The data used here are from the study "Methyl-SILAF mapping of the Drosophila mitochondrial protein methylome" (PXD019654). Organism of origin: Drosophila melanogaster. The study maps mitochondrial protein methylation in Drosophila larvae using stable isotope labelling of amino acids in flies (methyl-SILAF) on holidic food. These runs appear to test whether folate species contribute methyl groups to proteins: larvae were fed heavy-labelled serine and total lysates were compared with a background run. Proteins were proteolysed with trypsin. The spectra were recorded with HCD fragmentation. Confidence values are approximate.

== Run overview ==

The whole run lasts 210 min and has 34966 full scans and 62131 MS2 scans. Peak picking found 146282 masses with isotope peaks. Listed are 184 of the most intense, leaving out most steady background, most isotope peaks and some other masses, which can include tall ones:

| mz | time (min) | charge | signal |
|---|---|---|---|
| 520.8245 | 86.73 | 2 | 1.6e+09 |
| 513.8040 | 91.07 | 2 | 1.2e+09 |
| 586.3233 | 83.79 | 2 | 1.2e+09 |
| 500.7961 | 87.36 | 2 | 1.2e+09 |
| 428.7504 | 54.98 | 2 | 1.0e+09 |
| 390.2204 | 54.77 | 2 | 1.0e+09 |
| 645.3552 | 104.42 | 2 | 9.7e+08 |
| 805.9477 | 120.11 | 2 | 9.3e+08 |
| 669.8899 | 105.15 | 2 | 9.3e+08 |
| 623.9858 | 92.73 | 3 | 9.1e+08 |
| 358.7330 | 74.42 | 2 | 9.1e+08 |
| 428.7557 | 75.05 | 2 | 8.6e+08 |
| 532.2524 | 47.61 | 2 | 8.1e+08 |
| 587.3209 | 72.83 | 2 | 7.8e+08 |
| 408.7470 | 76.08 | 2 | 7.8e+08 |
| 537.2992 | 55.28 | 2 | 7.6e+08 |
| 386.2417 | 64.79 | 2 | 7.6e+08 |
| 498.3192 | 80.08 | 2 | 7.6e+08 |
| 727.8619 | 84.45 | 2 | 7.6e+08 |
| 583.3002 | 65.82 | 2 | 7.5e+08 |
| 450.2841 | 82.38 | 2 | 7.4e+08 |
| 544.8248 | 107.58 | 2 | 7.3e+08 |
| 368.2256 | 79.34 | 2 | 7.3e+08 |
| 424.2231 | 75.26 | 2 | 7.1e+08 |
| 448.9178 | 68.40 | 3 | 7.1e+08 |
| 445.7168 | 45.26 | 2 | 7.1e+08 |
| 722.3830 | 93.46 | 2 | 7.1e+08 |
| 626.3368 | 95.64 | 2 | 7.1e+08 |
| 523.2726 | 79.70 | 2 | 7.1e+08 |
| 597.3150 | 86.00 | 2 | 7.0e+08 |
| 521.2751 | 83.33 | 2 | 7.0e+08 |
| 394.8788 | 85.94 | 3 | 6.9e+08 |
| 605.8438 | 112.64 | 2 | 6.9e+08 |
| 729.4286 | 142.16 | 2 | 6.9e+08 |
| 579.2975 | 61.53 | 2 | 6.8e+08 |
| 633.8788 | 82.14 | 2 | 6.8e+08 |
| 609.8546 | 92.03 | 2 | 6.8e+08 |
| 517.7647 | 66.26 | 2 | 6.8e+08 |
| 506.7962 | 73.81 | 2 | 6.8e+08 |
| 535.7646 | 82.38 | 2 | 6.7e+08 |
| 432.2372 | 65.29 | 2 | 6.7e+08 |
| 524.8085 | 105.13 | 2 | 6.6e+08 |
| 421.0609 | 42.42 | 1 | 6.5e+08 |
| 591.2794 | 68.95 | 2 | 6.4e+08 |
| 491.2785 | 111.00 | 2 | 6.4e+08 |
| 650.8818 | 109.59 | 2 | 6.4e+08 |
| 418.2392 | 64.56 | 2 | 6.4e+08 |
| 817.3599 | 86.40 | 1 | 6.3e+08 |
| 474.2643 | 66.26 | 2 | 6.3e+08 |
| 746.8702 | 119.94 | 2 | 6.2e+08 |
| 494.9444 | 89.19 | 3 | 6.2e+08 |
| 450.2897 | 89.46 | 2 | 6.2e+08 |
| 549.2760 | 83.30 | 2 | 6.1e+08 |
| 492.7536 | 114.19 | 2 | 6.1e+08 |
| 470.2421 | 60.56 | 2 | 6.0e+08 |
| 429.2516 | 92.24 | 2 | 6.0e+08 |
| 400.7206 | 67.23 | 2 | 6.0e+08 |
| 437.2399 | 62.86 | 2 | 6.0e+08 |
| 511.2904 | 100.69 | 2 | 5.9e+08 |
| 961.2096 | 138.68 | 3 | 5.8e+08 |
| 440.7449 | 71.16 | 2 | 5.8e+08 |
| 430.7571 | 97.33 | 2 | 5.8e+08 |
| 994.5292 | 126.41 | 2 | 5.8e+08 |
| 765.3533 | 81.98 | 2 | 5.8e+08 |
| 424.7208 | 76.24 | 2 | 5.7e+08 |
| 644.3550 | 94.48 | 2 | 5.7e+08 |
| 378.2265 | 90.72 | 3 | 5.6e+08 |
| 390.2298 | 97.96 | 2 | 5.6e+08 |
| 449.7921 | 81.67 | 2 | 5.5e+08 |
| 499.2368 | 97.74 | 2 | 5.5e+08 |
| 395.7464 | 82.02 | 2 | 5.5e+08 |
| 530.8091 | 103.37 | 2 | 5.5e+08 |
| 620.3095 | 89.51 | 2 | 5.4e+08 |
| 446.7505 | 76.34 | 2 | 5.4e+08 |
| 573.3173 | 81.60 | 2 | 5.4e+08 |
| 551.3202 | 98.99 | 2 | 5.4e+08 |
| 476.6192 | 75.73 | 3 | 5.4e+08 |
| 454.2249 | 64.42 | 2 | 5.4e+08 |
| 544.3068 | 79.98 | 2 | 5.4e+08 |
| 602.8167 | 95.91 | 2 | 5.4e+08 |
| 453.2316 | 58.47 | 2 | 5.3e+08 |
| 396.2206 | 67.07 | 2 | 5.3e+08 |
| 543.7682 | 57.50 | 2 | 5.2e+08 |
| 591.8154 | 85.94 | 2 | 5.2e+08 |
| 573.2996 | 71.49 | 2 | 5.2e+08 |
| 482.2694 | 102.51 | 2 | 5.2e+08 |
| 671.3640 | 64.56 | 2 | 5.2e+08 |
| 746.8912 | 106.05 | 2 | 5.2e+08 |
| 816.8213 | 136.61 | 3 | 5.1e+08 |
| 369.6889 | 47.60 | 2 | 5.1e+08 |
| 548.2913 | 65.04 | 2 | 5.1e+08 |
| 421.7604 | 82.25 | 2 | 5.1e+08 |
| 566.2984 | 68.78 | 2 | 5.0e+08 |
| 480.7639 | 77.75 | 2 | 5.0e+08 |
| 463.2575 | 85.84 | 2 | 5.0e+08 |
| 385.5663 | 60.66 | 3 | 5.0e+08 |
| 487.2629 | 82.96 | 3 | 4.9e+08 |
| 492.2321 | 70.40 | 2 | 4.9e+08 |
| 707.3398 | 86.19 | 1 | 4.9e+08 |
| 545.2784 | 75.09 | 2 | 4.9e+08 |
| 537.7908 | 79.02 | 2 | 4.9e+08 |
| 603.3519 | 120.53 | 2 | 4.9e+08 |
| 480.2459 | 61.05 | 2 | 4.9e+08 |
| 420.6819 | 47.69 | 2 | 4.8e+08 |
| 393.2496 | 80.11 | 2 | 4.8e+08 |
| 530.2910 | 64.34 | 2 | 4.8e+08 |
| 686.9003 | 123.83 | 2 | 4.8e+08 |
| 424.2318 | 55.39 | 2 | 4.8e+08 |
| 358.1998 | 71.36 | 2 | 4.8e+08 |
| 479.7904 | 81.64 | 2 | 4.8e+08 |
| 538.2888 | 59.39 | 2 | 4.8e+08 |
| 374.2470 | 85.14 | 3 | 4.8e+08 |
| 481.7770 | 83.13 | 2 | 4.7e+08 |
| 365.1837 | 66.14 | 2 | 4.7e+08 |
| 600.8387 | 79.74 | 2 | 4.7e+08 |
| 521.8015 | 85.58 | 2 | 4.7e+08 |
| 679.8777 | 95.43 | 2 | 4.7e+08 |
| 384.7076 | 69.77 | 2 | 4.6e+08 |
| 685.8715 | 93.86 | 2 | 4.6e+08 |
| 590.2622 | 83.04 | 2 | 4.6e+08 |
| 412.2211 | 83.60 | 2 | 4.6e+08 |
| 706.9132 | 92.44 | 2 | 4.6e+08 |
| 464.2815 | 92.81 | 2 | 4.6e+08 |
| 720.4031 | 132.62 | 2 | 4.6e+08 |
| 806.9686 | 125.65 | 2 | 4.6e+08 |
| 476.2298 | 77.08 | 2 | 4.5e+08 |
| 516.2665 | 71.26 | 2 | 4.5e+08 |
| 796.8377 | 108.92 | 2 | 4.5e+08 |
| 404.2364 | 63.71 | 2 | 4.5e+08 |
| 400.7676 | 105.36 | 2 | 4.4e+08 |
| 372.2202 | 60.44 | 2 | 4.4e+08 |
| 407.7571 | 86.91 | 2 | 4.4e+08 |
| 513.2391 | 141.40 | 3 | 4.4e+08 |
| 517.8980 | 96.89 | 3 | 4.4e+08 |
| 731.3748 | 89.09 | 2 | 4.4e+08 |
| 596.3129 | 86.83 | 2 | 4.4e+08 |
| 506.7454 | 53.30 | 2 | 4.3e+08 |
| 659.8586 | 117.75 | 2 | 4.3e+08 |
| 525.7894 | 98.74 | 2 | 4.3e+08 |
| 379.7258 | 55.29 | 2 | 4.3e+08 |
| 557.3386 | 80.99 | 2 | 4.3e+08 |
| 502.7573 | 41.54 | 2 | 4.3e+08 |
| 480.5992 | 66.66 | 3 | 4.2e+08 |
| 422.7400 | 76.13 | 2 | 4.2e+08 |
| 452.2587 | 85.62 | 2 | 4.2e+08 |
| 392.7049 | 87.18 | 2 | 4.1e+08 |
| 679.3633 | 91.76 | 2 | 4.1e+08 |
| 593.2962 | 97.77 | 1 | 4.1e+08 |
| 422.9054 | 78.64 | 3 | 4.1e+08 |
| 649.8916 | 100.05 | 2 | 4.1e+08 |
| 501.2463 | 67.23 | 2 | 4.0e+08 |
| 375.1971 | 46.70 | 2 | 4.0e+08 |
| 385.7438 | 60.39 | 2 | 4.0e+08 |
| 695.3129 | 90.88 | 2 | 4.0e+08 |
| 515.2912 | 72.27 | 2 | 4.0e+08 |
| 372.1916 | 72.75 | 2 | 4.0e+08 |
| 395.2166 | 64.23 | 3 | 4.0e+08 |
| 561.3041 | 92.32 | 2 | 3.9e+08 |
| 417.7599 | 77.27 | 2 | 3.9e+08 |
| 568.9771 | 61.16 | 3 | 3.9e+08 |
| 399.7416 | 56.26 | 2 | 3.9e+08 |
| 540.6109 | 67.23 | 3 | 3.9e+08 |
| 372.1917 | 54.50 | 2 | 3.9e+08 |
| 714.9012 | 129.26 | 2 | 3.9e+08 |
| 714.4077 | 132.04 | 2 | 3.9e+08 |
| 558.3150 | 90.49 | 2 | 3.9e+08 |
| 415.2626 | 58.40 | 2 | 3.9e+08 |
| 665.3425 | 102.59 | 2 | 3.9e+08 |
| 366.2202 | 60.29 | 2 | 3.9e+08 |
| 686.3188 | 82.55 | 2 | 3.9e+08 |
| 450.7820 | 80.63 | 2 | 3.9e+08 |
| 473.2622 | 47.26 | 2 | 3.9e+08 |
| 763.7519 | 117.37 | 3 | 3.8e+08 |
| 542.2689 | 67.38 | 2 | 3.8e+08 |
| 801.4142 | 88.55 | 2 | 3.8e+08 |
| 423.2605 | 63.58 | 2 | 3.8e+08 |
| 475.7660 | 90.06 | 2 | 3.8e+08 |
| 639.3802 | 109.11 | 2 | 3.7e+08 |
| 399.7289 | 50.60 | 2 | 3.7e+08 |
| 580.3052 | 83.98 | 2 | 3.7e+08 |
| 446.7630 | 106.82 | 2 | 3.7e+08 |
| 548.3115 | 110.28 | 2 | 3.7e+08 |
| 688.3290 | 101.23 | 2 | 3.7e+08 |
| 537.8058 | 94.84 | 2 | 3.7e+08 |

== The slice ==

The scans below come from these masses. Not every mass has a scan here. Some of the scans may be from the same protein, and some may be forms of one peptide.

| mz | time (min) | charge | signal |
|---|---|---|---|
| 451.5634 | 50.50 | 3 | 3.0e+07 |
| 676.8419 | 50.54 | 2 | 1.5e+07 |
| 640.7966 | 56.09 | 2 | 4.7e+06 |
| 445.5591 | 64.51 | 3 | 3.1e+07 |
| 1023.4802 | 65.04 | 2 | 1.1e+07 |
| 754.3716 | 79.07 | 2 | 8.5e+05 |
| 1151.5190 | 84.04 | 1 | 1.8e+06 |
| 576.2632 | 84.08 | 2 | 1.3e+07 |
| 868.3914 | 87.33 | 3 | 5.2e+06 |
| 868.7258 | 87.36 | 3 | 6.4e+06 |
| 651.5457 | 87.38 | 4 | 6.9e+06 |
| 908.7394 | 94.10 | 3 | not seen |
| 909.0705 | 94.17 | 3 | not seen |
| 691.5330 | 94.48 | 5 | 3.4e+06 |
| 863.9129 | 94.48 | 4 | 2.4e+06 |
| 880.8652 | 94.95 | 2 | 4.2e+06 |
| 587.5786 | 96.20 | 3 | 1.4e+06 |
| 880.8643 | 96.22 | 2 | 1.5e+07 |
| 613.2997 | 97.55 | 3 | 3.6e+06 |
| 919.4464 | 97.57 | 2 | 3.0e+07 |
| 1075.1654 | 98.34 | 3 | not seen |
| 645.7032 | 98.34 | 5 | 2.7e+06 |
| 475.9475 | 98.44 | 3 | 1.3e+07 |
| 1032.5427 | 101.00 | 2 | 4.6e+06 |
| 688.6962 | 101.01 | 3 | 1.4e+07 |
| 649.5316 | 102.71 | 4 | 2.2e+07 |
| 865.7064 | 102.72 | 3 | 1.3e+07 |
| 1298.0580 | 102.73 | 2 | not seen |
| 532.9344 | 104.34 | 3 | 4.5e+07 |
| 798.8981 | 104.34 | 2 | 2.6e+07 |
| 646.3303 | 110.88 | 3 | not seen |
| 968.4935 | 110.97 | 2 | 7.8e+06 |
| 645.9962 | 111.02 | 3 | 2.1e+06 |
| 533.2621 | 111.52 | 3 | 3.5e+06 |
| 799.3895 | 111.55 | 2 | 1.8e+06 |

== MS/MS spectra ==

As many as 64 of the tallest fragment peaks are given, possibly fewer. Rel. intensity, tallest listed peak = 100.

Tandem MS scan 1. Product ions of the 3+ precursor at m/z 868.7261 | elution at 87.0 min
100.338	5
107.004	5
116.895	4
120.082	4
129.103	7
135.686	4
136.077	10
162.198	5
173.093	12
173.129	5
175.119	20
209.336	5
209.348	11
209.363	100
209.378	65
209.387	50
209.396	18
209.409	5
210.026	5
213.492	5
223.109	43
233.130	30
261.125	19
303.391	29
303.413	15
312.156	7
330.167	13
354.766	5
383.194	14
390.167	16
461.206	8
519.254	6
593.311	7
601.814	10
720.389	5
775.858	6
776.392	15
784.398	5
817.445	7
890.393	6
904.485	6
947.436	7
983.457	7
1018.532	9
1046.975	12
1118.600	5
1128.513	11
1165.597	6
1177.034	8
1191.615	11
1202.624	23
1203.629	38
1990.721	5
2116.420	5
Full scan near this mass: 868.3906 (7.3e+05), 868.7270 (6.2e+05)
Rank 1: SYPYEAIDDSC(cam)HFNKGTVGATDR isolated at M+1
Probability: 0.90
Alternative assignments: none found
From: Cathepsin L1 (CtsL1, Q95029)
Peaks accounted for:
120.082: imm(F)
136.077: imm(Y)
175.119: y1
223.109: a2
390.167: PYE internal
461.206: PYEA internal
519.254: y5
776.392: y8
890.393: y16++
904.485: y9
1018.532: y10
1046.975: y19++
1128.513: y20++
1165.597: y11
1177.034: y21++

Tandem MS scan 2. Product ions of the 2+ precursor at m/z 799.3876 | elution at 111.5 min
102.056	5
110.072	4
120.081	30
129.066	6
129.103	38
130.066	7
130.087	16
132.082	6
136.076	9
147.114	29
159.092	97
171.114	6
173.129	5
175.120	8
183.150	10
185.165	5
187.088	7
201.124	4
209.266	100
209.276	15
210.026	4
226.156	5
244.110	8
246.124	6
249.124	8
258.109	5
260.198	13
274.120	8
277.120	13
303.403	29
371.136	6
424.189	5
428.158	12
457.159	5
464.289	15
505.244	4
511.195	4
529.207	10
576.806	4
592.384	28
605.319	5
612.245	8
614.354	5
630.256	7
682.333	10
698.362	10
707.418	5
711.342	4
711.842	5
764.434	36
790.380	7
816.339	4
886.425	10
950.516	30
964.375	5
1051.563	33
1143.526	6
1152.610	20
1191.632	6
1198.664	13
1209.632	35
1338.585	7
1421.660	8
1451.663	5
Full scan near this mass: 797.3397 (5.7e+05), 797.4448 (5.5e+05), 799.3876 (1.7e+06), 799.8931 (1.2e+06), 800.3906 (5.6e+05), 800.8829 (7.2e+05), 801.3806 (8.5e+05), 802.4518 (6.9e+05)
Rank 1: N(deam)SWGTTWGDKGFIK
Probability: 0.99
Alternative assignments: none found
From: Cathepsin L1 (CtsL1, Q95029)
Peaks accounted for:
120.081: imm(F)
129.103: y1-H2O
130.087: y1-NH3
147.114: y1
159.092: imm(W)
244.110: WG internal
246.124: SW-CO internal
260.198: y2
274.120: SW internal
371.136: b3-H2O
428.158: b4-H2O
464.289: y4
529.207: b5-H2O
576.806: y10++
592.384: y5
605.319: y11++
630.256: b6-H2O
698.362: y12++
707.418: y6
764.434: y7
790.380: precursor-H2O++
816.339: b7-H2O
950.516: y8
1051.563: y9
1152.610: y10
1191.632: y11-H2O
1209.632: y11
1338.585: b12
1451.663: b13

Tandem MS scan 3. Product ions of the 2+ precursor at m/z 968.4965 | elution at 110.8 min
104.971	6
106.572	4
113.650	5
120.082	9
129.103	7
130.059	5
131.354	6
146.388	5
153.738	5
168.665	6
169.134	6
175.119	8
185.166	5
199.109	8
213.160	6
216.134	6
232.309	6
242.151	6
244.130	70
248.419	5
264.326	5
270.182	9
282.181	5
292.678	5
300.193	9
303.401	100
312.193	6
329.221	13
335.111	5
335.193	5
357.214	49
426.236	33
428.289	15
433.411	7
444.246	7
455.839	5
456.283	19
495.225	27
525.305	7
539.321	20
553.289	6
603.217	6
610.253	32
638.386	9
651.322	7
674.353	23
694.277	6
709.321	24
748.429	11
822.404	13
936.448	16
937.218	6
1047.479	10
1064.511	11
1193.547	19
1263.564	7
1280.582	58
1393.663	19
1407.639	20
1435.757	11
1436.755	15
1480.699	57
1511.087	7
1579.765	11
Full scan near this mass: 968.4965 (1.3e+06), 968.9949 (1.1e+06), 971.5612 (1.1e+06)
Rank 1: SGVLVSLSEQNLVDC(cam)STK
Probability: 0.99
Alternative assignments: none found
From: Cathepsin L1 (CtsL1, Q95029)
Peaks accounted for:
129.103: y1-H2O
185.166: VL-CO internal
213.160: VL internal
216.134: a3
244.130: b3
270.182: GVL internal
282.181: LVS-H2O internal
300.193: LVS internal
329.221: a4
335.193: y3
357.214: b4
428.289: a5
456.283: b5
495.225: y4
525.305: b6-H2O
610.253: y5
638.386: b7-H2O
709.321: y6
822.404: y7
936.448: y8
1047.479: y9-NH3
1064.511: y9
1193.547: y10
1263.564: y11-NH3
1280.582: y11
1393.663: y12
1480.699: y13
1579.765: y14

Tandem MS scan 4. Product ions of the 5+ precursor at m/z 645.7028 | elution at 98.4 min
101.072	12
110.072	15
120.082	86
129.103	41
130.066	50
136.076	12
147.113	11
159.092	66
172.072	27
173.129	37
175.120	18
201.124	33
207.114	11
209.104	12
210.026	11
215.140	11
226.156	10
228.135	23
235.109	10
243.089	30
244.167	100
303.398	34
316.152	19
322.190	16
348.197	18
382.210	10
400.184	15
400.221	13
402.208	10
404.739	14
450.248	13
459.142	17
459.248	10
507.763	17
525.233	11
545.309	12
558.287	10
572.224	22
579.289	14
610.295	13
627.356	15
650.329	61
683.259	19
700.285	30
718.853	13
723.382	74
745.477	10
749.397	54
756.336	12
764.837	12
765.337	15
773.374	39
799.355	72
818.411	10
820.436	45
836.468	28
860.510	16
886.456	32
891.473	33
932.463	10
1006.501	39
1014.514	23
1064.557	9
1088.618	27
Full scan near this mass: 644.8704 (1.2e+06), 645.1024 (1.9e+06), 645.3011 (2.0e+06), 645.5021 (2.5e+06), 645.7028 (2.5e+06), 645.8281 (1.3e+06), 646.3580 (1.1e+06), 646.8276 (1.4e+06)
Rank 1: GAVTAVKDQGHC(cam)GSC(cam)WAFSSTGALEGQHFR isolated at M+3
Probability: 0.90
Alternative assignments: none found
From: Cathepsin L1 (CtsL1, Q95029)
Peaks accounted for:
101.072: a2
110.072: imm(H)
120.082: imm(F)
159.092: imm(W)
175.120: y1
228.135: b3
322.190: y2
382.210: b5-H2O
400.221: b5
459.248: y3
507.763: y9++
558.287: y10++
718.853: y13++
764.837: b15++
765.337: b15++ iso1
773.374: y6
886.456: y7
1014.514: y9
1064.557: b11

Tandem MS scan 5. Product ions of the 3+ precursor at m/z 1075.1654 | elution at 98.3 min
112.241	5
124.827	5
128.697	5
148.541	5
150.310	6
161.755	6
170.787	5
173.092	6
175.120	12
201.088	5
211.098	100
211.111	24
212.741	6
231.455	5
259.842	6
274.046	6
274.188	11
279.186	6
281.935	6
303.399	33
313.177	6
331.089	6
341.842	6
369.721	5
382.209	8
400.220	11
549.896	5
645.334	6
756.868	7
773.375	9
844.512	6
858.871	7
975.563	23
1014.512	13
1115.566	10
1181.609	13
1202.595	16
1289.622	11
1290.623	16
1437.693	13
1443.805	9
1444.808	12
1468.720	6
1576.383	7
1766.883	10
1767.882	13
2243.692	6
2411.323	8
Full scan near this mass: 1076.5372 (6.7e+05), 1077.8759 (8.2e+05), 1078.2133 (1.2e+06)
Rank 1: GAVTAVKDQGHC(cam)GSC(cam)WAFSSTGALEGQHFR isolated at M+2
Probability: 0.60
Alternative assignments: something unlisted (prob. 0.40)
From: Cathepsin L1 (CtsL1, Q95029), if the peptide is right
Peaks accounted for:
175.120: y1
382.209: b5-H2O
400.220: b5
773.375: y6
1014.512: y9
1115.566: y10
1202.595: y11
1289.622: y12
1290.623: y12 iso1

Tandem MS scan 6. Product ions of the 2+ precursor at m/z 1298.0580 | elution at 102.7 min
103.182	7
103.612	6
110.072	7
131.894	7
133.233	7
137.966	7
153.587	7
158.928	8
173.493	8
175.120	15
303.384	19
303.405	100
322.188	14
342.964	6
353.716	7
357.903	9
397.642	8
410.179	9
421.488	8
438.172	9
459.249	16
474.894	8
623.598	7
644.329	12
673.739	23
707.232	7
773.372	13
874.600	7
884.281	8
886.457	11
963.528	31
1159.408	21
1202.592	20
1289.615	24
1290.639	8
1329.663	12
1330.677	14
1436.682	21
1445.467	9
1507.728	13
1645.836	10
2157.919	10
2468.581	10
Rank 1: DQGHC(cam)GSC(cam)WAFSSTGALEGQHFR
Probability: 0.99
Alternative assignments: none found
From: Cathepsin L1 (CtsL1, Q95029)
Peaks accounted for:
110.072: imm(H)
175.120: y1
322.188: y2
410.179: a4
438.172: b4
459.249: y3
644.329: y5
773.372: y6
884.281: b8-H2O
886.457: y7
1159.408: b10
1202.592: y11
1289.615: y12
1436.682: y13
1507.728: y14
2157.919: y19

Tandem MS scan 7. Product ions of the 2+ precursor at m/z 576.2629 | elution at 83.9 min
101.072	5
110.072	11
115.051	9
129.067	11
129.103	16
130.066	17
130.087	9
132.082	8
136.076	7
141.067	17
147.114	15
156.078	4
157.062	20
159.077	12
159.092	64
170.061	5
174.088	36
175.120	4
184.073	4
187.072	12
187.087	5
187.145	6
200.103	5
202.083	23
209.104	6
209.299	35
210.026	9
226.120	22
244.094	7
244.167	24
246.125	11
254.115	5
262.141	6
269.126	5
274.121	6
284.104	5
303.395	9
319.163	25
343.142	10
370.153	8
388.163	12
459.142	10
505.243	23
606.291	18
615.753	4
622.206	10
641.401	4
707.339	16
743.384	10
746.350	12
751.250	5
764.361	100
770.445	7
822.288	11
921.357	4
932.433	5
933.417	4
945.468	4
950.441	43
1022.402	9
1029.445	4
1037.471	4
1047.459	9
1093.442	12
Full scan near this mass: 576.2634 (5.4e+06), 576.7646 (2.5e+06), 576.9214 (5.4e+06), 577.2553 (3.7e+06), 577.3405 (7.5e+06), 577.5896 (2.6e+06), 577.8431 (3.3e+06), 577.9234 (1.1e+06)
Rank 1: NSWGTTWGDK
Probability: 0.99
Alternative assignments: none found
From: Cathepsin L1 (CtsL1, Q95029)
Peaks accounted for:
129.103: y1-H2O
130.087: y1-NH3
141.067: GT-H2O internal
147.114: y1
159.077: GT internal
159.092: imm(W)
174.088: a2
184.073: b2-H2O
202.083: b2
246.125: SW-CO internal
262.141: y2
274.121: SW internal
319.163: y3
370.153: b3-H2O
388.163: b3
505.243: y4
606.291: y5
707.339: y6
746.350: y7-H2O
764.361: y7
932.433: y8-H2O
933.417: y8-NH3
950.441: y8
1037.471: y9

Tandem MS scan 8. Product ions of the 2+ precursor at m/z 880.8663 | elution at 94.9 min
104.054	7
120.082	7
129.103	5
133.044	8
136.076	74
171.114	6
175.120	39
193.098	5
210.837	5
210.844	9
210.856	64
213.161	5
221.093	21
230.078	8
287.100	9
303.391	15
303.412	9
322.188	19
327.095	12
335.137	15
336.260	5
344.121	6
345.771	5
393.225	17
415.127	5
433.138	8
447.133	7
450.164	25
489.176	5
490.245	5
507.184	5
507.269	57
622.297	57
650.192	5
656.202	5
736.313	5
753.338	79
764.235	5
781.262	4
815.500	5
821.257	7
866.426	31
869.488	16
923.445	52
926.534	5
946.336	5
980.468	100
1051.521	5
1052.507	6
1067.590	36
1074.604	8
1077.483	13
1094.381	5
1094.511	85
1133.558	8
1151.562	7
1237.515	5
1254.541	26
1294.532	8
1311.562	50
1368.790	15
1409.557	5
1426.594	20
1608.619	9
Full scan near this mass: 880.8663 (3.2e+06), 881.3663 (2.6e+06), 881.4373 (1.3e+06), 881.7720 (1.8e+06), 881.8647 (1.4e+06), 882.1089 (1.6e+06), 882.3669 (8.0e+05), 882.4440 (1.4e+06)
Rank 1: YGNN(deam)GC(cam)NGGLMDNAFR
Probability: 0.99
Alternative assignments: none found
From: Cathepsin L1 (CtsL1, Q95029)
Peaks accounted for:
104.054: imm(M)
120.082: imm(F)
133.044: imm(C(cam))
136.076: imm(Y)
171.114: GL internal
175.120: y1
193.098: a2
221.093: b2
230.078: NN(deam) internal
287.100: GNN(deam) internal
322.188: y2
335.137: b3
344.121: GNN(deam)G internal
393.225: y3
433.138: b4-NH3
447.133: NN(deam)GC(cam) internal
450.164: b4
489.176: b5-H2O
490.245: y4-NH3
507.184: b5
507.269: y4
622.297: y5
650.192: b6-NH3
736.313: y6-NH3
753.338: y6
764.235: b7-NH3
781.262: b7
821.257: b8-NH3
866.426: y7
923.445: y8
980.468: y9
1077.483: y10-NH3
1094.511: y10
1237.515: y11-NH3
1254.541: y11
1294.532: y12-NH3
1311.562: y12
1409.557: y13-NH3
1426.594: y13

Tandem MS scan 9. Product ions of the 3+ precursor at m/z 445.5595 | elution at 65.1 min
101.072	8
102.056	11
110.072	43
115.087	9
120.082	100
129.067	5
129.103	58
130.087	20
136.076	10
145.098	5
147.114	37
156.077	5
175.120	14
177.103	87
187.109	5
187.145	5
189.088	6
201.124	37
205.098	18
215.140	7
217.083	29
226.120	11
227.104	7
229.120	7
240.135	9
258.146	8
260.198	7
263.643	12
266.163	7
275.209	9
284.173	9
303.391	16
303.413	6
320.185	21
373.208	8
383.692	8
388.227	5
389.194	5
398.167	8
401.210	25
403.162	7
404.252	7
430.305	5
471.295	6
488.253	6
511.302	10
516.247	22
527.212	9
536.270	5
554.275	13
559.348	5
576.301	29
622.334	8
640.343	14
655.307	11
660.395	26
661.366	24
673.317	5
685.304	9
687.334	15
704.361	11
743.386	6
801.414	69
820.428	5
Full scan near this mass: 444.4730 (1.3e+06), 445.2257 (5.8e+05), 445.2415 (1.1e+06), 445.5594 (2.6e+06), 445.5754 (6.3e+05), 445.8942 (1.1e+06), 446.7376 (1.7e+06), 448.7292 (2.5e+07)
Rank 1: GFTDIPQGDEKK
Probability: 0.99
Alternative assignments: none found
From: Cathepsin L1 (CtsL1, Q95029)
Peaks accounted for:
101.072: imm(Q)
102.056: imm(E)
120.082: imm(F)
129.103: y1-H2O
130.087: y1-NH3
147.114: y1
177.103: a2
189.088: TD-CO internal
201.124: DI-CO internal
205.098: b2
217.083: TD internal
226.120: PQ internal
229.120: DI internal
240.135: EK-H2O internal
258.146: EK internal
275.209: y2
398.167: PQGD internal
401.210: y7++
403.162: b4-H2O
404.252: y3
516.247: b5-H2O
527.212: PQGDE internal
576.301: y5
655.307: PQGDEK internal
687.334: y6-NH3
704.361: y6
801.414: y7

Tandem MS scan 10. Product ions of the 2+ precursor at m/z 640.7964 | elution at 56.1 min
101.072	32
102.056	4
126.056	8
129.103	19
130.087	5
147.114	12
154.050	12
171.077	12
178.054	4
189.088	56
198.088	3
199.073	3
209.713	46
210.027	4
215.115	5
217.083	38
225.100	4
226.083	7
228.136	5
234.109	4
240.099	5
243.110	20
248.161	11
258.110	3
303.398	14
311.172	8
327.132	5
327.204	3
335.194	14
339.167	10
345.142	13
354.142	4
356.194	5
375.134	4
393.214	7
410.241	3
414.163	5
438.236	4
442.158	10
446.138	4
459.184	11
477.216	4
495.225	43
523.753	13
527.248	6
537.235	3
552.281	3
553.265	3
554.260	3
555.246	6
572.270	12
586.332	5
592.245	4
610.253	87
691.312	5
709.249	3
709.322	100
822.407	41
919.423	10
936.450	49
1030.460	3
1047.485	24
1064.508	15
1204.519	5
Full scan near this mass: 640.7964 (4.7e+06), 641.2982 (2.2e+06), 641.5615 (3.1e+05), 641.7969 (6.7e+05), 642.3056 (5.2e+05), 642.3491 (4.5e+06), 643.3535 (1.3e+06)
Compared with scan 3, the neutral mass is about 655.40 Da lighter. The peaks in common include scan 3's y3, y4, y5, y6, y7, y8 and y9.
Rank 1: SEQNLVDC(cam)STK
Probability: 0.99
Alternative assignments: none found
From: Cathepsin L1 (CtsL1, Q95029)
Peaks accounted for:
101.072: imm(Q)
102.056: imm(E)
129.103: y1-H2O
130.087: y1-NH3
147.114: y1
189.088: a2
199.073: b2-H2O
215.115: QN-CO internal
217.083: b2
228.136: NL internal
240.099: EQ-H2O internal
243.110: QN internal
248.161: y2
258.110: EQ internal
327.132: b3-H2O
327.204: NLV internal
335.194: y3
345.142: b3
356.194: QNL internal
375.134: VDC(cam) internal
442.158: b4-NH3
459.184: b4
477.216: y4-H2O
495.225: y4
523.753: y9-H2O++
554.260: b5-H2O
555.246: b5-NH3
572.270: b5
592.245: y5-H2O
610.253: y5
691.312: y6-H2O
709.322: y6
822.407: y7
919.423: y8-NH3
936.450: y8
1047.485: y9-NH3
1064.508: y9

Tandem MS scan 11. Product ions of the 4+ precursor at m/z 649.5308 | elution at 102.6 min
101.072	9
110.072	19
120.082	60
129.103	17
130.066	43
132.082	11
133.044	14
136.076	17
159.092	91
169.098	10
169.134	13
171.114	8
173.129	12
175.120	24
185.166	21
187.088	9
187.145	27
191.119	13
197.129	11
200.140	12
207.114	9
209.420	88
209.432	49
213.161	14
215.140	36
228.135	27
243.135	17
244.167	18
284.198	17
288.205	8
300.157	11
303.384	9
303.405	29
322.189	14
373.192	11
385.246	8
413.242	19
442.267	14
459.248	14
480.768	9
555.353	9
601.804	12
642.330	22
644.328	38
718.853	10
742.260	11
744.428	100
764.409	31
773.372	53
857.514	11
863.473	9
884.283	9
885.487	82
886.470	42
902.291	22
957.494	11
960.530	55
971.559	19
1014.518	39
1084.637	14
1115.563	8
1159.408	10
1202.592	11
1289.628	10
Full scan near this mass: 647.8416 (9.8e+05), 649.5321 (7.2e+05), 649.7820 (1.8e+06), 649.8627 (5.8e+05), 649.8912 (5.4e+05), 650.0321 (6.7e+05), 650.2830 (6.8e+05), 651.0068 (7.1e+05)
Same neutral mass as scan 6, in a different charge state and at about the same time. Shared peaks include scan 6's b10, y1, y2, y3, y5, y6, y11 and y12.
Rank 1: DQGHC(cam)GSC(cam)WAFSSTGALEGQHFR
Probability: 0.99
Alternative assignments: none found
From: Cathepsin L1 (CtsL1, Q95029)
Peaks accounted for:
101.072: imm(Q)
110.072: imm(H)
120.082: imm(F)
133.044: imm(C(cam))
159.092: imm(W)
175.120: y1
300.157: LEG internal
322.189: y2
459.248: y3
601.804: y11++
644.328: y5
718.853: y13++
742.260: b7
773.372: y6
884.283: b8-H2O
902.291: b8
957.494: y8
1014.518: y9
1115.563: y10
1159.408: b10
1202.592: y11
1289.628: y12
Probably mixed in: TLLNIPATQVTK, charge 2, m/z 649.89; its peaks: b2 215.140, b4 442.267, b5 555.353, y7 744.428, y8 857.514, y9 971.559, y10 1084.637

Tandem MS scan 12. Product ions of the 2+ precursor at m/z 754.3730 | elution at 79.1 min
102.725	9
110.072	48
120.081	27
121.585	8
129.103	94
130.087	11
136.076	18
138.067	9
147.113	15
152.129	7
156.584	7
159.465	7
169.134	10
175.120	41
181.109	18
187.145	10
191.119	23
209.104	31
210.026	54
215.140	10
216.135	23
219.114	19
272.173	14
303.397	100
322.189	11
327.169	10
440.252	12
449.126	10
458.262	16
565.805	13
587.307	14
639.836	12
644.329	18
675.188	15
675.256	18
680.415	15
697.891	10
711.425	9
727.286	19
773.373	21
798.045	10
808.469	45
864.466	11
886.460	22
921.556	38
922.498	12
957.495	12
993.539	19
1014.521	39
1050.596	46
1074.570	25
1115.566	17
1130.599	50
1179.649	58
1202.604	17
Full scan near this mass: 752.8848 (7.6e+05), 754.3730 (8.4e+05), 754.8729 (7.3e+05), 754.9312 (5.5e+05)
Relative to scan 11, the neutral mass is about 1087.36 Da lighter. Shared peaks include scan 11's y1, y2, y5, y6, y8, y9, y10 and y11.
Rank 1: AFSSTGALEGQHFR
Probability: 0.99
Alternative assignments: none found
From: Cathepsin L1 (CtsL1, Q95029)
Peaks accounted for:
110.072: imm(H)
120.081: imm(F)
175.120: y1
191.119: a2
219.114: b2
322.189: y2
587.307: y4
644.329: y5
773.373: y6
886.460: y7
957.495: y8
1014.521: y9
1115.566: y10
1202.604: y11

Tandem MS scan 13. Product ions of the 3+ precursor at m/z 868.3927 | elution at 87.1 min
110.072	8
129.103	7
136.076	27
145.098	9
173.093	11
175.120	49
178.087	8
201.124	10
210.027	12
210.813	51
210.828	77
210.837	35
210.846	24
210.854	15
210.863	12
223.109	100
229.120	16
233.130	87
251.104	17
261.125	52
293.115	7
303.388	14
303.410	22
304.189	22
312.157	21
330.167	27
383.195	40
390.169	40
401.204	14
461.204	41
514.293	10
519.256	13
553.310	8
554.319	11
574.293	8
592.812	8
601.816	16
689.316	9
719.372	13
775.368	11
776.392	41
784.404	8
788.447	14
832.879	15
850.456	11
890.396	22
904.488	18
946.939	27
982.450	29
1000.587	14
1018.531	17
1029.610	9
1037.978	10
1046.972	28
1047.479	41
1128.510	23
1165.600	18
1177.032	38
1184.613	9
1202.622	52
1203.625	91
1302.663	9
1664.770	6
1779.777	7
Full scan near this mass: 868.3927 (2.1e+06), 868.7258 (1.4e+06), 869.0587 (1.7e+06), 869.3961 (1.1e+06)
Rank 1: SYPYEAIDDSC(cam)HFNKGTVGATDR
Probability: 0.99
Alternative assignments: none found
From: Cathepsin L1 (CtsL1, Q95029)
Peaks accounted for:
110.072: imm(H)
136.076: imm(Y)
175.120: y1
223.109: a2
251.104: b2
390.169: PYE internal
461.204: PYEA internal
519.256: y5
574.293: y11-H2O++
689.316: PYEAID internal
719.372: y7
775.368: y14++
776.392: y8
832.879: y15++
890.396: y16++
904.488: y9
946.939: y17++
982.450: y18++
1018.531: y10
1037.978: y19-H2O++
1046.972: y19++
1047.479: y19++ iso1
1128.510: y20++
1165.600: y11
1177.032: y21++
1302.663: y12
1664.770: y15
1779.777: y16

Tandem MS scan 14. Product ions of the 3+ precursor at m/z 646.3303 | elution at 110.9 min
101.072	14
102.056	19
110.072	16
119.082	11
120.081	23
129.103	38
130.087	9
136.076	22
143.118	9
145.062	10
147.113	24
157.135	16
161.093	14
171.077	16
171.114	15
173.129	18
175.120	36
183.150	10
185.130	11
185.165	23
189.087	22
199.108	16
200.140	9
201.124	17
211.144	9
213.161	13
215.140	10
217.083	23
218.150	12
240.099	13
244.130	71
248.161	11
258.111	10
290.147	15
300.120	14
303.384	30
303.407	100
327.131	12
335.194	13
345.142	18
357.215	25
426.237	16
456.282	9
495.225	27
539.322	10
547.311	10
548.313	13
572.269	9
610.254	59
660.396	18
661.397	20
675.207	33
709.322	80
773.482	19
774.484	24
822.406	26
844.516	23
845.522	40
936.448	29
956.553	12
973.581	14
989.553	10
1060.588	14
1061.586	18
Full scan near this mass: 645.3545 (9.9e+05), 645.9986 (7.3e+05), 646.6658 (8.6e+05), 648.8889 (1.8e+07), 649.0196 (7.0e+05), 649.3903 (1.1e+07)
Rank 1: SGVLVSLSEQNLVDC(cam)STK isolated at M+1
Probability: 0.98
Alternative assignments: none found
From: Cathepsin L1 (CtsL1, Q95029)
Peaks accounted for:
101.072: imm(Q)
102.056: imm(E)
129.103: y1-H2O
130.087: y1-NH3
145.062: b2
147.113: y1
244.130: b3
248.161: y2
327.131: SEQ-H2O internal
335.194: y3
345.142: SEQ internal
357.215: b4
456.282: b5
495.225: y4
610.254: y5
709.322: y6
822.406: y7
936.448: y8

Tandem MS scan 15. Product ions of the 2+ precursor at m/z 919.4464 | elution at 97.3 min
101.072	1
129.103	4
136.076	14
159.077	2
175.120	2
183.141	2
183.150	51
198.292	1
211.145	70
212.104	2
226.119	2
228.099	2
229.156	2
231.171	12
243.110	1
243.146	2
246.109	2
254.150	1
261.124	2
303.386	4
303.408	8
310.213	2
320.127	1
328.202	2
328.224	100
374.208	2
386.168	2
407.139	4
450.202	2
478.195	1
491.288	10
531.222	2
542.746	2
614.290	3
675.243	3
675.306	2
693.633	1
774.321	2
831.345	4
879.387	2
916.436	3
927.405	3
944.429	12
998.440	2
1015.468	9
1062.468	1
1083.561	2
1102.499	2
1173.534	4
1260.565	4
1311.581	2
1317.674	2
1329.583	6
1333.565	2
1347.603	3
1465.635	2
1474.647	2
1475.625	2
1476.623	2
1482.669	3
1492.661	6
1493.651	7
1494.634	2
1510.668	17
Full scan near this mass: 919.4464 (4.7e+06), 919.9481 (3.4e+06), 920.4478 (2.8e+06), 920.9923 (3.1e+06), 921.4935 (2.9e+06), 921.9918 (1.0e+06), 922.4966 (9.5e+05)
Rank 1: NKENQC(cam)GIASASSYPLV
Probability: 0.99
Alternative assignments: none found
From: Cathepsin L1 (CtsL1, Q95029)
Peaks accounted for:
101.072: imm(Q)
136.076: imm(Y)
159.077: AS internal
183.150: PL-CO internal
211.145: PL internal
226.119: b2-NH3
228.099: SAS-H2O internal
231.171: y2
243.110: NQ internal
243.146: b2
246.109: SAS internal
261.124: YP internal
310.213: y3-H2O
328.224: y3
374.208: YPL internal
491.288: y4
542.746: b10-H2O++
614.290: b5
774.321: b6
831.345: b7
916.436: a8
927.405: b8-NH3
944.429: b8
998.440: b9-NH3
1015.468: b9
1102.499: b10
1173.534: b11
1260.565: b12
1329.583: b13-H2O
1347.603: b13
1482.669: a14
1492.661: b14-H2O
1493.651: b14-NH3
1510.668: b14

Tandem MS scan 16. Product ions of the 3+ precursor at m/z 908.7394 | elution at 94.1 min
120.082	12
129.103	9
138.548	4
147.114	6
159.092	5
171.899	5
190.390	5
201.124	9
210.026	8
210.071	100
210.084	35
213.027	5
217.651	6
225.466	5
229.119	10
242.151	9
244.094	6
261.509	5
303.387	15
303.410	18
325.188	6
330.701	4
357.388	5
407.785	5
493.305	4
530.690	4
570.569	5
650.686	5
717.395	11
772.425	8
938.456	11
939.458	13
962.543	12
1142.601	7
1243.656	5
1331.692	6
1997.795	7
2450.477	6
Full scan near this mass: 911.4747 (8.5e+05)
Rank 1: DQGHC(cam)GSC(cam)WAFSSTGALEGQHFRK isolated at M+1
Probability: 0.60
Alternative assignments: something unlisted (prob. 0.40)
From: Cathepsin L1 (CtsL1, Q95029), if the peptide is right
Peaks accounted for:
120.082: imm(F)
129.103: y1-H2O
147.114: y1
159.092: imm(W)
244.094: b2
772.425: y6
1142.601: y10
1243.656: y11

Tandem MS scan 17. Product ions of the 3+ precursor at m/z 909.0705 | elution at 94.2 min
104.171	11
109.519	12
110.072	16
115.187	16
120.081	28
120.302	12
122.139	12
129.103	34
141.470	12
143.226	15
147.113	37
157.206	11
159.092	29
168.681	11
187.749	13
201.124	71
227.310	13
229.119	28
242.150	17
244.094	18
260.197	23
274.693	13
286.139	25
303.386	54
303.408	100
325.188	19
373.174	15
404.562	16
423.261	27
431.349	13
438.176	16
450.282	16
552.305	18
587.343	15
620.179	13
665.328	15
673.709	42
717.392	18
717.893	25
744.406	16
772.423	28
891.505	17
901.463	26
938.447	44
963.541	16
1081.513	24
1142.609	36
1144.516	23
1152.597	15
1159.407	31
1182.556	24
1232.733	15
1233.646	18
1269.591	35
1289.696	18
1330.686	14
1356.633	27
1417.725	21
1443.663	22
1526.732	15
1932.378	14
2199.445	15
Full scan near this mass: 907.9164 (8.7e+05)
Rank 1: DQGHC(cam)GSC(cam)WAFSSTGALEGQHFRK isolated at M+2
Probability: 0.90
Alternative assignments: none found
From: Cathepsin L1 (CtsL1, Q95029)
Peaks accounted for:
110.072: imm(H)
120.081: imm(F)
129.103: y1-H2O
147.113: y1
159.092: imm(W)
242.150: GAL internal
244.094: b2
438.176: b4
450.282: y3
587.343: y4
772.423: y6
901.463: y7
1142.609: y10
1159.407: b10
1330.686: y12
1417.725: y13

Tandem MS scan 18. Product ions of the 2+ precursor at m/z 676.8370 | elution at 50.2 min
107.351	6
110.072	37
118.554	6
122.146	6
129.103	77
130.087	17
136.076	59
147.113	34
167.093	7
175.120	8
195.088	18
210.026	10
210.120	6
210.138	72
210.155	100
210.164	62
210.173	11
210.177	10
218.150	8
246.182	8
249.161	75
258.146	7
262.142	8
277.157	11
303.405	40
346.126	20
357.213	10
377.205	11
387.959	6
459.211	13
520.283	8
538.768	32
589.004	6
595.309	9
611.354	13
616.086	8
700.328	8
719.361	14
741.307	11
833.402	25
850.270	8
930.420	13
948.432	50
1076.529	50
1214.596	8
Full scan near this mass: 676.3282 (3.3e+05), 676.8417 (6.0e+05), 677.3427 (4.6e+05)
Rank 1: YIKDNGGIDTEK
Probability: 0.90
Alternative assignments: none found
From: Cathepsin L1 (CtsL1, Q95029)
Peaks accounted for:
129.103: y1-H2O
130.087: y1-NH3
136.076: imm(Y)
147.113: y1
249.161: a2
258.146: y2-H2O
277.157: b2
346.126: DTE internal
357.213: IKD internal
377.205: y3
459.211: IDTE internal
520.283: b4
538.768: y10++
595.309: y11++
719.361: y7
833.402: y8
930.420: y9-H2O
948.432: y9
1076.529: y10

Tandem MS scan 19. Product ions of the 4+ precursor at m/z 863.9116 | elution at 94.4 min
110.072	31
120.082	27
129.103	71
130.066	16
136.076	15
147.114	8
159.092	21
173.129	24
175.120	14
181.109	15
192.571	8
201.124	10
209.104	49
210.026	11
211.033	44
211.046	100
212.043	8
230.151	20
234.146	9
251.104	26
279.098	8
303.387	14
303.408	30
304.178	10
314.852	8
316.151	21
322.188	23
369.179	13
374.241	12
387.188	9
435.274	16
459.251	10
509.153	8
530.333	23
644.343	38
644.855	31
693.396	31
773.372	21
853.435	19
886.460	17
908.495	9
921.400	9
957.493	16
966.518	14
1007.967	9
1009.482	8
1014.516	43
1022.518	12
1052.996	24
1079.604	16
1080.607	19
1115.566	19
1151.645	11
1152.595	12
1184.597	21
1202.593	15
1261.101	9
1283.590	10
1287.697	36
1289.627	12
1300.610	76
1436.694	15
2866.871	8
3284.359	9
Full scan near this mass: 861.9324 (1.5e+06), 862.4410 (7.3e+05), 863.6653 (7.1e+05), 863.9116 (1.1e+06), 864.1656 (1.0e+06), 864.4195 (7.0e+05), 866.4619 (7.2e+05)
Rank 1: TKGAVTAVKDQGHC(cam)GSC(cam)WAFSSTGALEGQHFR isolated at M+2
Probability: 0.90
Alternative assignments: none found
From: Cathepsin L1 (CtsL1, Q95029)
Peaks accounted for:
110.072: imm(H)
120.082: imm(F)
159.092: imm(W)
175.120: y1
230.151: b2
304.178: y2-H2O
322.188: y2
387.188: y6++
459.251: y3
773.372: y6
886.460: y7
957.493: y8
1007.967: b19++
1014.516: y9
1115.566: y10
1202.593: y11
1289.627: y12
1436.694: y13

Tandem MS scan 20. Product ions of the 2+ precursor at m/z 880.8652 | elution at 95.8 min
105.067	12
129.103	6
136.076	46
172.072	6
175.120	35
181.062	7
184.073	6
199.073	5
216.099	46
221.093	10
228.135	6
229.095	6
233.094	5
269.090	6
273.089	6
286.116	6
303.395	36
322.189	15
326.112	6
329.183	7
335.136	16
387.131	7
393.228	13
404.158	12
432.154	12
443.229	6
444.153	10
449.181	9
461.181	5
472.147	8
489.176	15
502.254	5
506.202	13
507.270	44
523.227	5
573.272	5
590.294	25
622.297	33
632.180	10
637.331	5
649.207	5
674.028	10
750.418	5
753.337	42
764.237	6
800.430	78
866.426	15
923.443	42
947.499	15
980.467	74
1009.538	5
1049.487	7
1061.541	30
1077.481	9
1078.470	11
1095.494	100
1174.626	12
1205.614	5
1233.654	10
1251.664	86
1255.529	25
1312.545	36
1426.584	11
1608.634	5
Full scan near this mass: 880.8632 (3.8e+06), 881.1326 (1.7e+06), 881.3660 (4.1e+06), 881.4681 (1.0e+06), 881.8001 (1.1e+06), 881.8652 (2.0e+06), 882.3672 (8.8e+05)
The same precursor as scan 8. A modification may sit on another residue here, which would move the fragments between the two sites. Recurring here: that scan's y3, y4, y5, y6, y7, y8, y9 and y13.
Rank 1: YGNNGC(cam)N(deam)GGLMDNAFR
Probability: 0.99
Alternative assignments: none found
From: Cathepsin L1 (CtsL1, Q95029)
Peaks accounted for:
136.076: imm(Y)
172.072: GN internal
175.120: y1
221.093: b2
228.135: GGL internal
229.095: NN internal
286.116: GNN internal
322.189: y2
335.136: b3
393.228: y3
432.154: b4-NH3
449.181: b4
489.176: b5-NH3
506.202: b5
507.270: y4
622.297: y5
649.207: b6-NH3
753.337: y6
764.237: b7-NH3
866.426: y7
923.443: y8
980.467: y9
1077.481: y10-H2O
1078.470: y10-NH3
1095.494: y10
1255.529: y11
1312.545: y12
1426.584: y13

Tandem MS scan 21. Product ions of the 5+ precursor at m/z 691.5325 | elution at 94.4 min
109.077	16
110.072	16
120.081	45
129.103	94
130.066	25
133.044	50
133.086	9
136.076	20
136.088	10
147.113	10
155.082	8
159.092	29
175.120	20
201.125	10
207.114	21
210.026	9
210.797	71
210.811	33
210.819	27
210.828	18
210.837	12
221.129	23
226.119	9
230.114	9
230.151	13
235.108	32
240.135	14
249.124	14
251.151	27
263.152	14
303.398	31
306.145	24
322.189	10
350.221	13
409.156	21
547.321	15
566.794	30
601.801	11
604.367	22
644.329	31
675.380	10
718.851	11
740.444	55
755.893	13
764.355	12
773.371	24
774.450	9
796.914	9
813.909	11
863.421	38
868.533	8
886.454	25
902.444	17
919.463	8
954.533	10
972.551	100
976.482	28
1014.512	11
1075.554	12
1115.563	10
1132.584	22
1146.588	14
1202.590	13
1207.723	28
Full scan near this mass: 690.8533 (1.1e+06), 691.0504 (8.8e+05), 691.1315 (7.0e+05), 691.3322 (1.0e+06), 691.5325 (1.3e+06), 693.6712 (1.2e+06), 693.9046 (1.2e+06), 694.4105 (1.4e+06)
Rank 1: TKGAVTAVKDQGHC(cam)GSC(cam)WAFSSTGALEGQHFR isolated at M+3
Probability: 0.90
Alternative assignments: none found
From: Cathepsin L1 (CtsL1, Q95029)
Peaks accounted for:
110.072: imm(H)
120.081: imm(F)
133.044: imm(C(cam))
159.092: imm(W)
175.120: y1
230.151: b2
322.189: y2
601.801: y11++
644.329: y5
718.851: y13++
773.371: y6
886.454: y7
954.533: b10-NH3
1014.512: y9
1115.563: y10
1202.590: y11

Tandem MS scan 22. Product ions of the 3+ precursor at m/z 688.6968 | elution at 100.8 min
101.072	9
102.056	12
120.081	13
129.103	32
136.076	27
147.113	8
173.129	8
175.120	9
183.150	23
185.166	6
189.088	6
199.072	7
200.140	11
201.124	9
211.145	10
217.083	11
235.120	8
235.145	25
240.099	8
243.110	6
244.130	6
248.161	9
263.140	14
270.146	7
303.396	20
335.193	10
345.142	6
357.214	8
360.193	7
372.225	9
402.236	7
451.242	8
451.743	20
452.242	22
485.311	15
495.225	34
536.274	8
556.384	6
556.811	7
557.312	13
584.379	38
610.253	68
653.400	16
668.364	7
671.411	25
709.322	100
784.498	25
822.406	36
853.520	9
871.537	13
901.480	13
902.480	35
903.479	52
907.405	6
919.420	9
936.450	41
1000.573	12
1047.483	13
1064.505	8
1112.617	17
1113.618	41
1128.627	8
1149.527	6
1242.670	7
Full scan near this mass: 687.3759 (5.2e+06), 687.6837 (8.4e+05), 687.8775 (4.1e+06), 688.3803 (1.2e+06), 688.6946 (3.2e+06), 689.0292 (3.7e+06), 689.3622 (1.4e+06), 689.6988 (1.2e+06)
Compared with scan 3, this peptide measures about 128.09 Da heavier. Recurring here: that scan's y3, y4, y5, y6, y7, y8 and y9. Moved by the same mass: scan 3's b3 to 372.225 (b4 here), b4 to 485.311 (b5 here), b5 to 584.379 (b6 here).
Rank 1: KSGVLVSLSEQNLVDC(cam)STK
Probability: 0.99
Alternative assignments: none found
From: Cathepsin L1 (CtsL1, Q95029)
Peaks accounted for:
101.072: imm(Q)
102.056: imm(E)
129.103: y1-H2O
147.113: y1
173.129: SL-CO internal
189.088: ST internal
199.072: SE-H2O internal
201.124: SL internal
217.083: SE internal
243.110: QN internal
244.130: SGV internal
248.161: y2
335.193: y3
345.142: SEQ internal
357.214: SGVL internal
372.225: b4
485.311: b5
495.225: y4
556.384: a6
584.379: b6
610.253: y5
653.400: b7-H2O
671.411: b7
709.322: y6
784.498: b8
822.406: y7
853.520: b9-H2O
871.537: b9
919.420: y8-NH3
936.450: y8
1000.573: b10
1047.483: y9-NH3
1064.505: y9
1128.627: b11
1242.670: b12

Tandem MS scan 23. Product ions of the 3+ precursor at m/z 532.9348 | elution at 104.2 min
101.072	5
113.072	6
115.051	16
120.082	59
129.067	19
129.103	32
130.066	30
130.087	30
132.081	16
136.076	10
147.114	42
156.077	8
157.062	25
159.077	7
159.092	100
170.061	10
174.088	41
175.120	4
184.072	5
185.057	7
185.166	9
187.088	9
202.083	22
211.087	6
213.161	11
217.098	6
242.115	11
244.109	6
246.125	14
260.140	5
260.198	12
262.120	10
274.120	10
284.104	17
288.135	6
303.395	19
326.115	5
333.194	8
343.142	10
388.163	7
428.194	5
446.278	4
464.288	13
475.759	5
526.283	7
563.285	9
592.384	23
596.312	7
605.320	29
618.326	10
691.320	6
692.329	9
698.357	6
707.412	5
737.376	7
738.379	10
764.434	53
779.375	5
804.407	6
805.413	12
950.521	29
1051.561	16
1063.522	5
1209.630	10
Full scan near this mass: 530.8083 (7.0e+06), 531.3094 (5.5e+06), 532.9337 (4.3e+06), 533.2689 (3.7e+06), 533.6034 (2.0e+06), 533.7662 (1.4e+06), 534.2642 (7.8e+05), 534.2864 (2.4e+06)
Compared with scan 2, this peptide measures about 0.98 Da lighter. Shared peaks include scan 2's y5, y6, y7, y8, y9, y11, y11++ and y12++.
Rank 1: NSWGTTWGDKGFIK
Probability: 0.99
Alternative assignments: none found
From: Cathepsin L1 (CtsL1, Q95029)
Peaks accounted for:
120.082: imm(F)
129.103: y1-H2O
130.087: y1-NH3
147.114: y1
159.077: GT internal
159.092: imm(W)
174.088: a2
184.072: b2-H2O
185.057: b2-NH3
202.083: b2
244.109: WG internal
246.125: SW-CO internal
260.140: TW-CO internal
260.198: y2
274.120: SW internal
288.135: TW internal
333.194: KGF internal
388.163: b3
446.278: y4-H2O
464.288: y4
475.759: y8++
526.283: y9++
592.384: y5
596.312: y11-H2O++
605.320: y11++
698.357: y12++
707.412: y6
764.434: y7
950.521: y8
1051.561: y9
1209.630: y11

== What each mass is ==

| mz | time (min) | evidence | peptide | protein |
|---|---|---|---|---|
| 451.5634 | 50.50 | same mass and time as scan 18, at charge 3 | YIKDNGGIDTEK | CtsL1 |
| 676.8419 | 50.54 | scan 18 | YIKDNGGIDTEK | CtsL1 |
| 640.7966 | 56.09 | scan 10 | SEQNLVDC(cam)STK | CtsL1 |
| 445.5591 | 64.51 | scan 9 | GFTDIPQGDEKK | CtsL1 |
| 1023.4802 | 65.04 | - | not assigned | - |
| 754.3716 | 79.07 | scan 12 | AFSSTGALEGQHFR | CtsL1 |
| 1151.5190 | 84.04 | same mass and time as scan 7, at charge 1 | NSWGTTWGDK | CtsL1 |
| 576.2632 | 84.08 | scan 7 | NSWGTTWGDK | CtsL1 |
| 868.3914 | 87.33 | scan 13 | SYPYEAIDDSC(cam)HFNKGTVGATDR | CtsL1 |
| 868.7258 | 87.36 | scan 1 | SYPYEAIDDSC(cam)HFNKGTVGATDR isolated at M+1 | CtsL1 |
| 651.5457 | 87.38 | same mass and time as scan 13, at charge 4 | SYPYEAIDDSC(cam)HFNKGTVGATDR | CtsL1 |
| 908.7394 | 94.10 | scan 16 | DQGHC(cam)GSC(cam)WAFSSTGALEGQHFRK isolated at M+1 (uncertain) | CtsL1, if the peptide is right |
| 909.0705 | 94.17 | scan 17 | DQGHC(cam)GSC(cam)WAFSSTGALEGQHFRK isolated at M+2 | CtsL1 |
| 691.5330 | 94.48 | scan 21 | TKGAVTAVKDQGHC(cam)GSC(cam)WAFSSTGALEGQHFR isolated at M+3 | CtsL1 |
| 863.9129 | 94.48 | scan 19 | TKGAVTAVKDQGHC(cam)GSC(cam)WAFSSTGALEGQHFR isolated at M+2 | CtsL1 |
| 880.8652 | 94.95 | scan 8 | YGNN(deam)GC(cam)NGGLMDNAFR | CtsL1 |
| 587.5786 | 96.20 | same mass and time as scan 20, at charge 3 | YGNNGC(cam)N(deam)GGLMDNAFR | CtsL1 |
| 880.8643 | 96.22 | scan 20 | YGNNGC(cam)N(deam)GGLMDNAFR | CtsL1 |
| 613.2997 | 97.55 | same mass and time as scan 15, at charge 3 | NKENQC(cam)GIASASSYPLV | CtsL1 |
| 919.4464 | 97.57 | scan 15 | NKENQC(cam)GIASASSYPLV | CtsL1 |
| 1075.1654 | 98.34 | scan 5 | GAVTAVKDQGHC(cam)GSC(cam)WAFSSTGALEGQHFR isolated at M+2 (uncertain) | CtsL1, if the peptide is right |
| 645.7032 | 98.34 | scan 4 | GAVTAVKDQGHC(cam)GSC(cam)WAFSSTGALEGQHFR isolated at M+3 | CtsL1 |
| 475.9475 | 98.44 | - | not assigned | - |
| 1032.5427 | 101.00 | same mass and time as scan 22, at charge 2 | KSGVLVSLSEQNLVDC(cam)STK | CtsL1 |
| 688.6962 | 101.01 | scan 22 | KSGVLVSLSEQNLVDC(cam)STK | CtsL1 |
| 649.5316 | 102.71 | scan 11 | DQGHC(cam)GSC(cam)WAFSSTGALEGQHFR | CtsL1 |
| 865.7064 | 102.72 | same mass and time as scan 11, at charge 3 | DQGHC(cam)GSC(cam)WAFSSTGALEGQHFR | CtsL1 |
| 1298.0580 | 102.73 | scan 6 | DQGHC(cam)GSC(cam)WAFSSTGALEGQHFR | CtsL1 |
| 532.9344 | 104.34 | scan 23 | NSWGTTWGDKGFIK | CtsL1 |
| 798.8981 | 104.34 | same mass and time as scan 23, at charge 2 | NSWGTTWGDKGFIK | CtsL1 |
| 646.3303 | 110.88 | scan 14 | SGVLVSLSEQNLVDC(cam)STK isolated at M+1 | CtsL1 |
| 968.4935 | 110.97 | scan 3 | SGVLVSLSEQNLVDC(cam)STK | CtsL1 |
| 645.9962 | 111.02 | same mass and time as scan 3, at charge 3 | SGVLVSLSEQNLVDC(cam)STK | CtsL1 |
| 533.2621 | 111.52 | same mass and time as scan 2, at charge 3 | N(deam)SWGTTWGDKGFIK | CtsL1 |
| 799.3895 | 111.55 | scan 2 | N(deam)SWGTTWGDKGFIK | CtsL1 |

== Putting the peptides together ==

- Scans 1, 2, 3, 4, 6, 7, 8, 9, 10, 11, 12, 13, 14, 15, 17, 18, 19, 20, 21, 22 and 23: 15 peptides of Cathepsin L1 (CtsL1, Q95029). These scans cover residues 162-275, 338-351 and 355-371 of its 371 residues. Scans 5 and 16 may belong here too.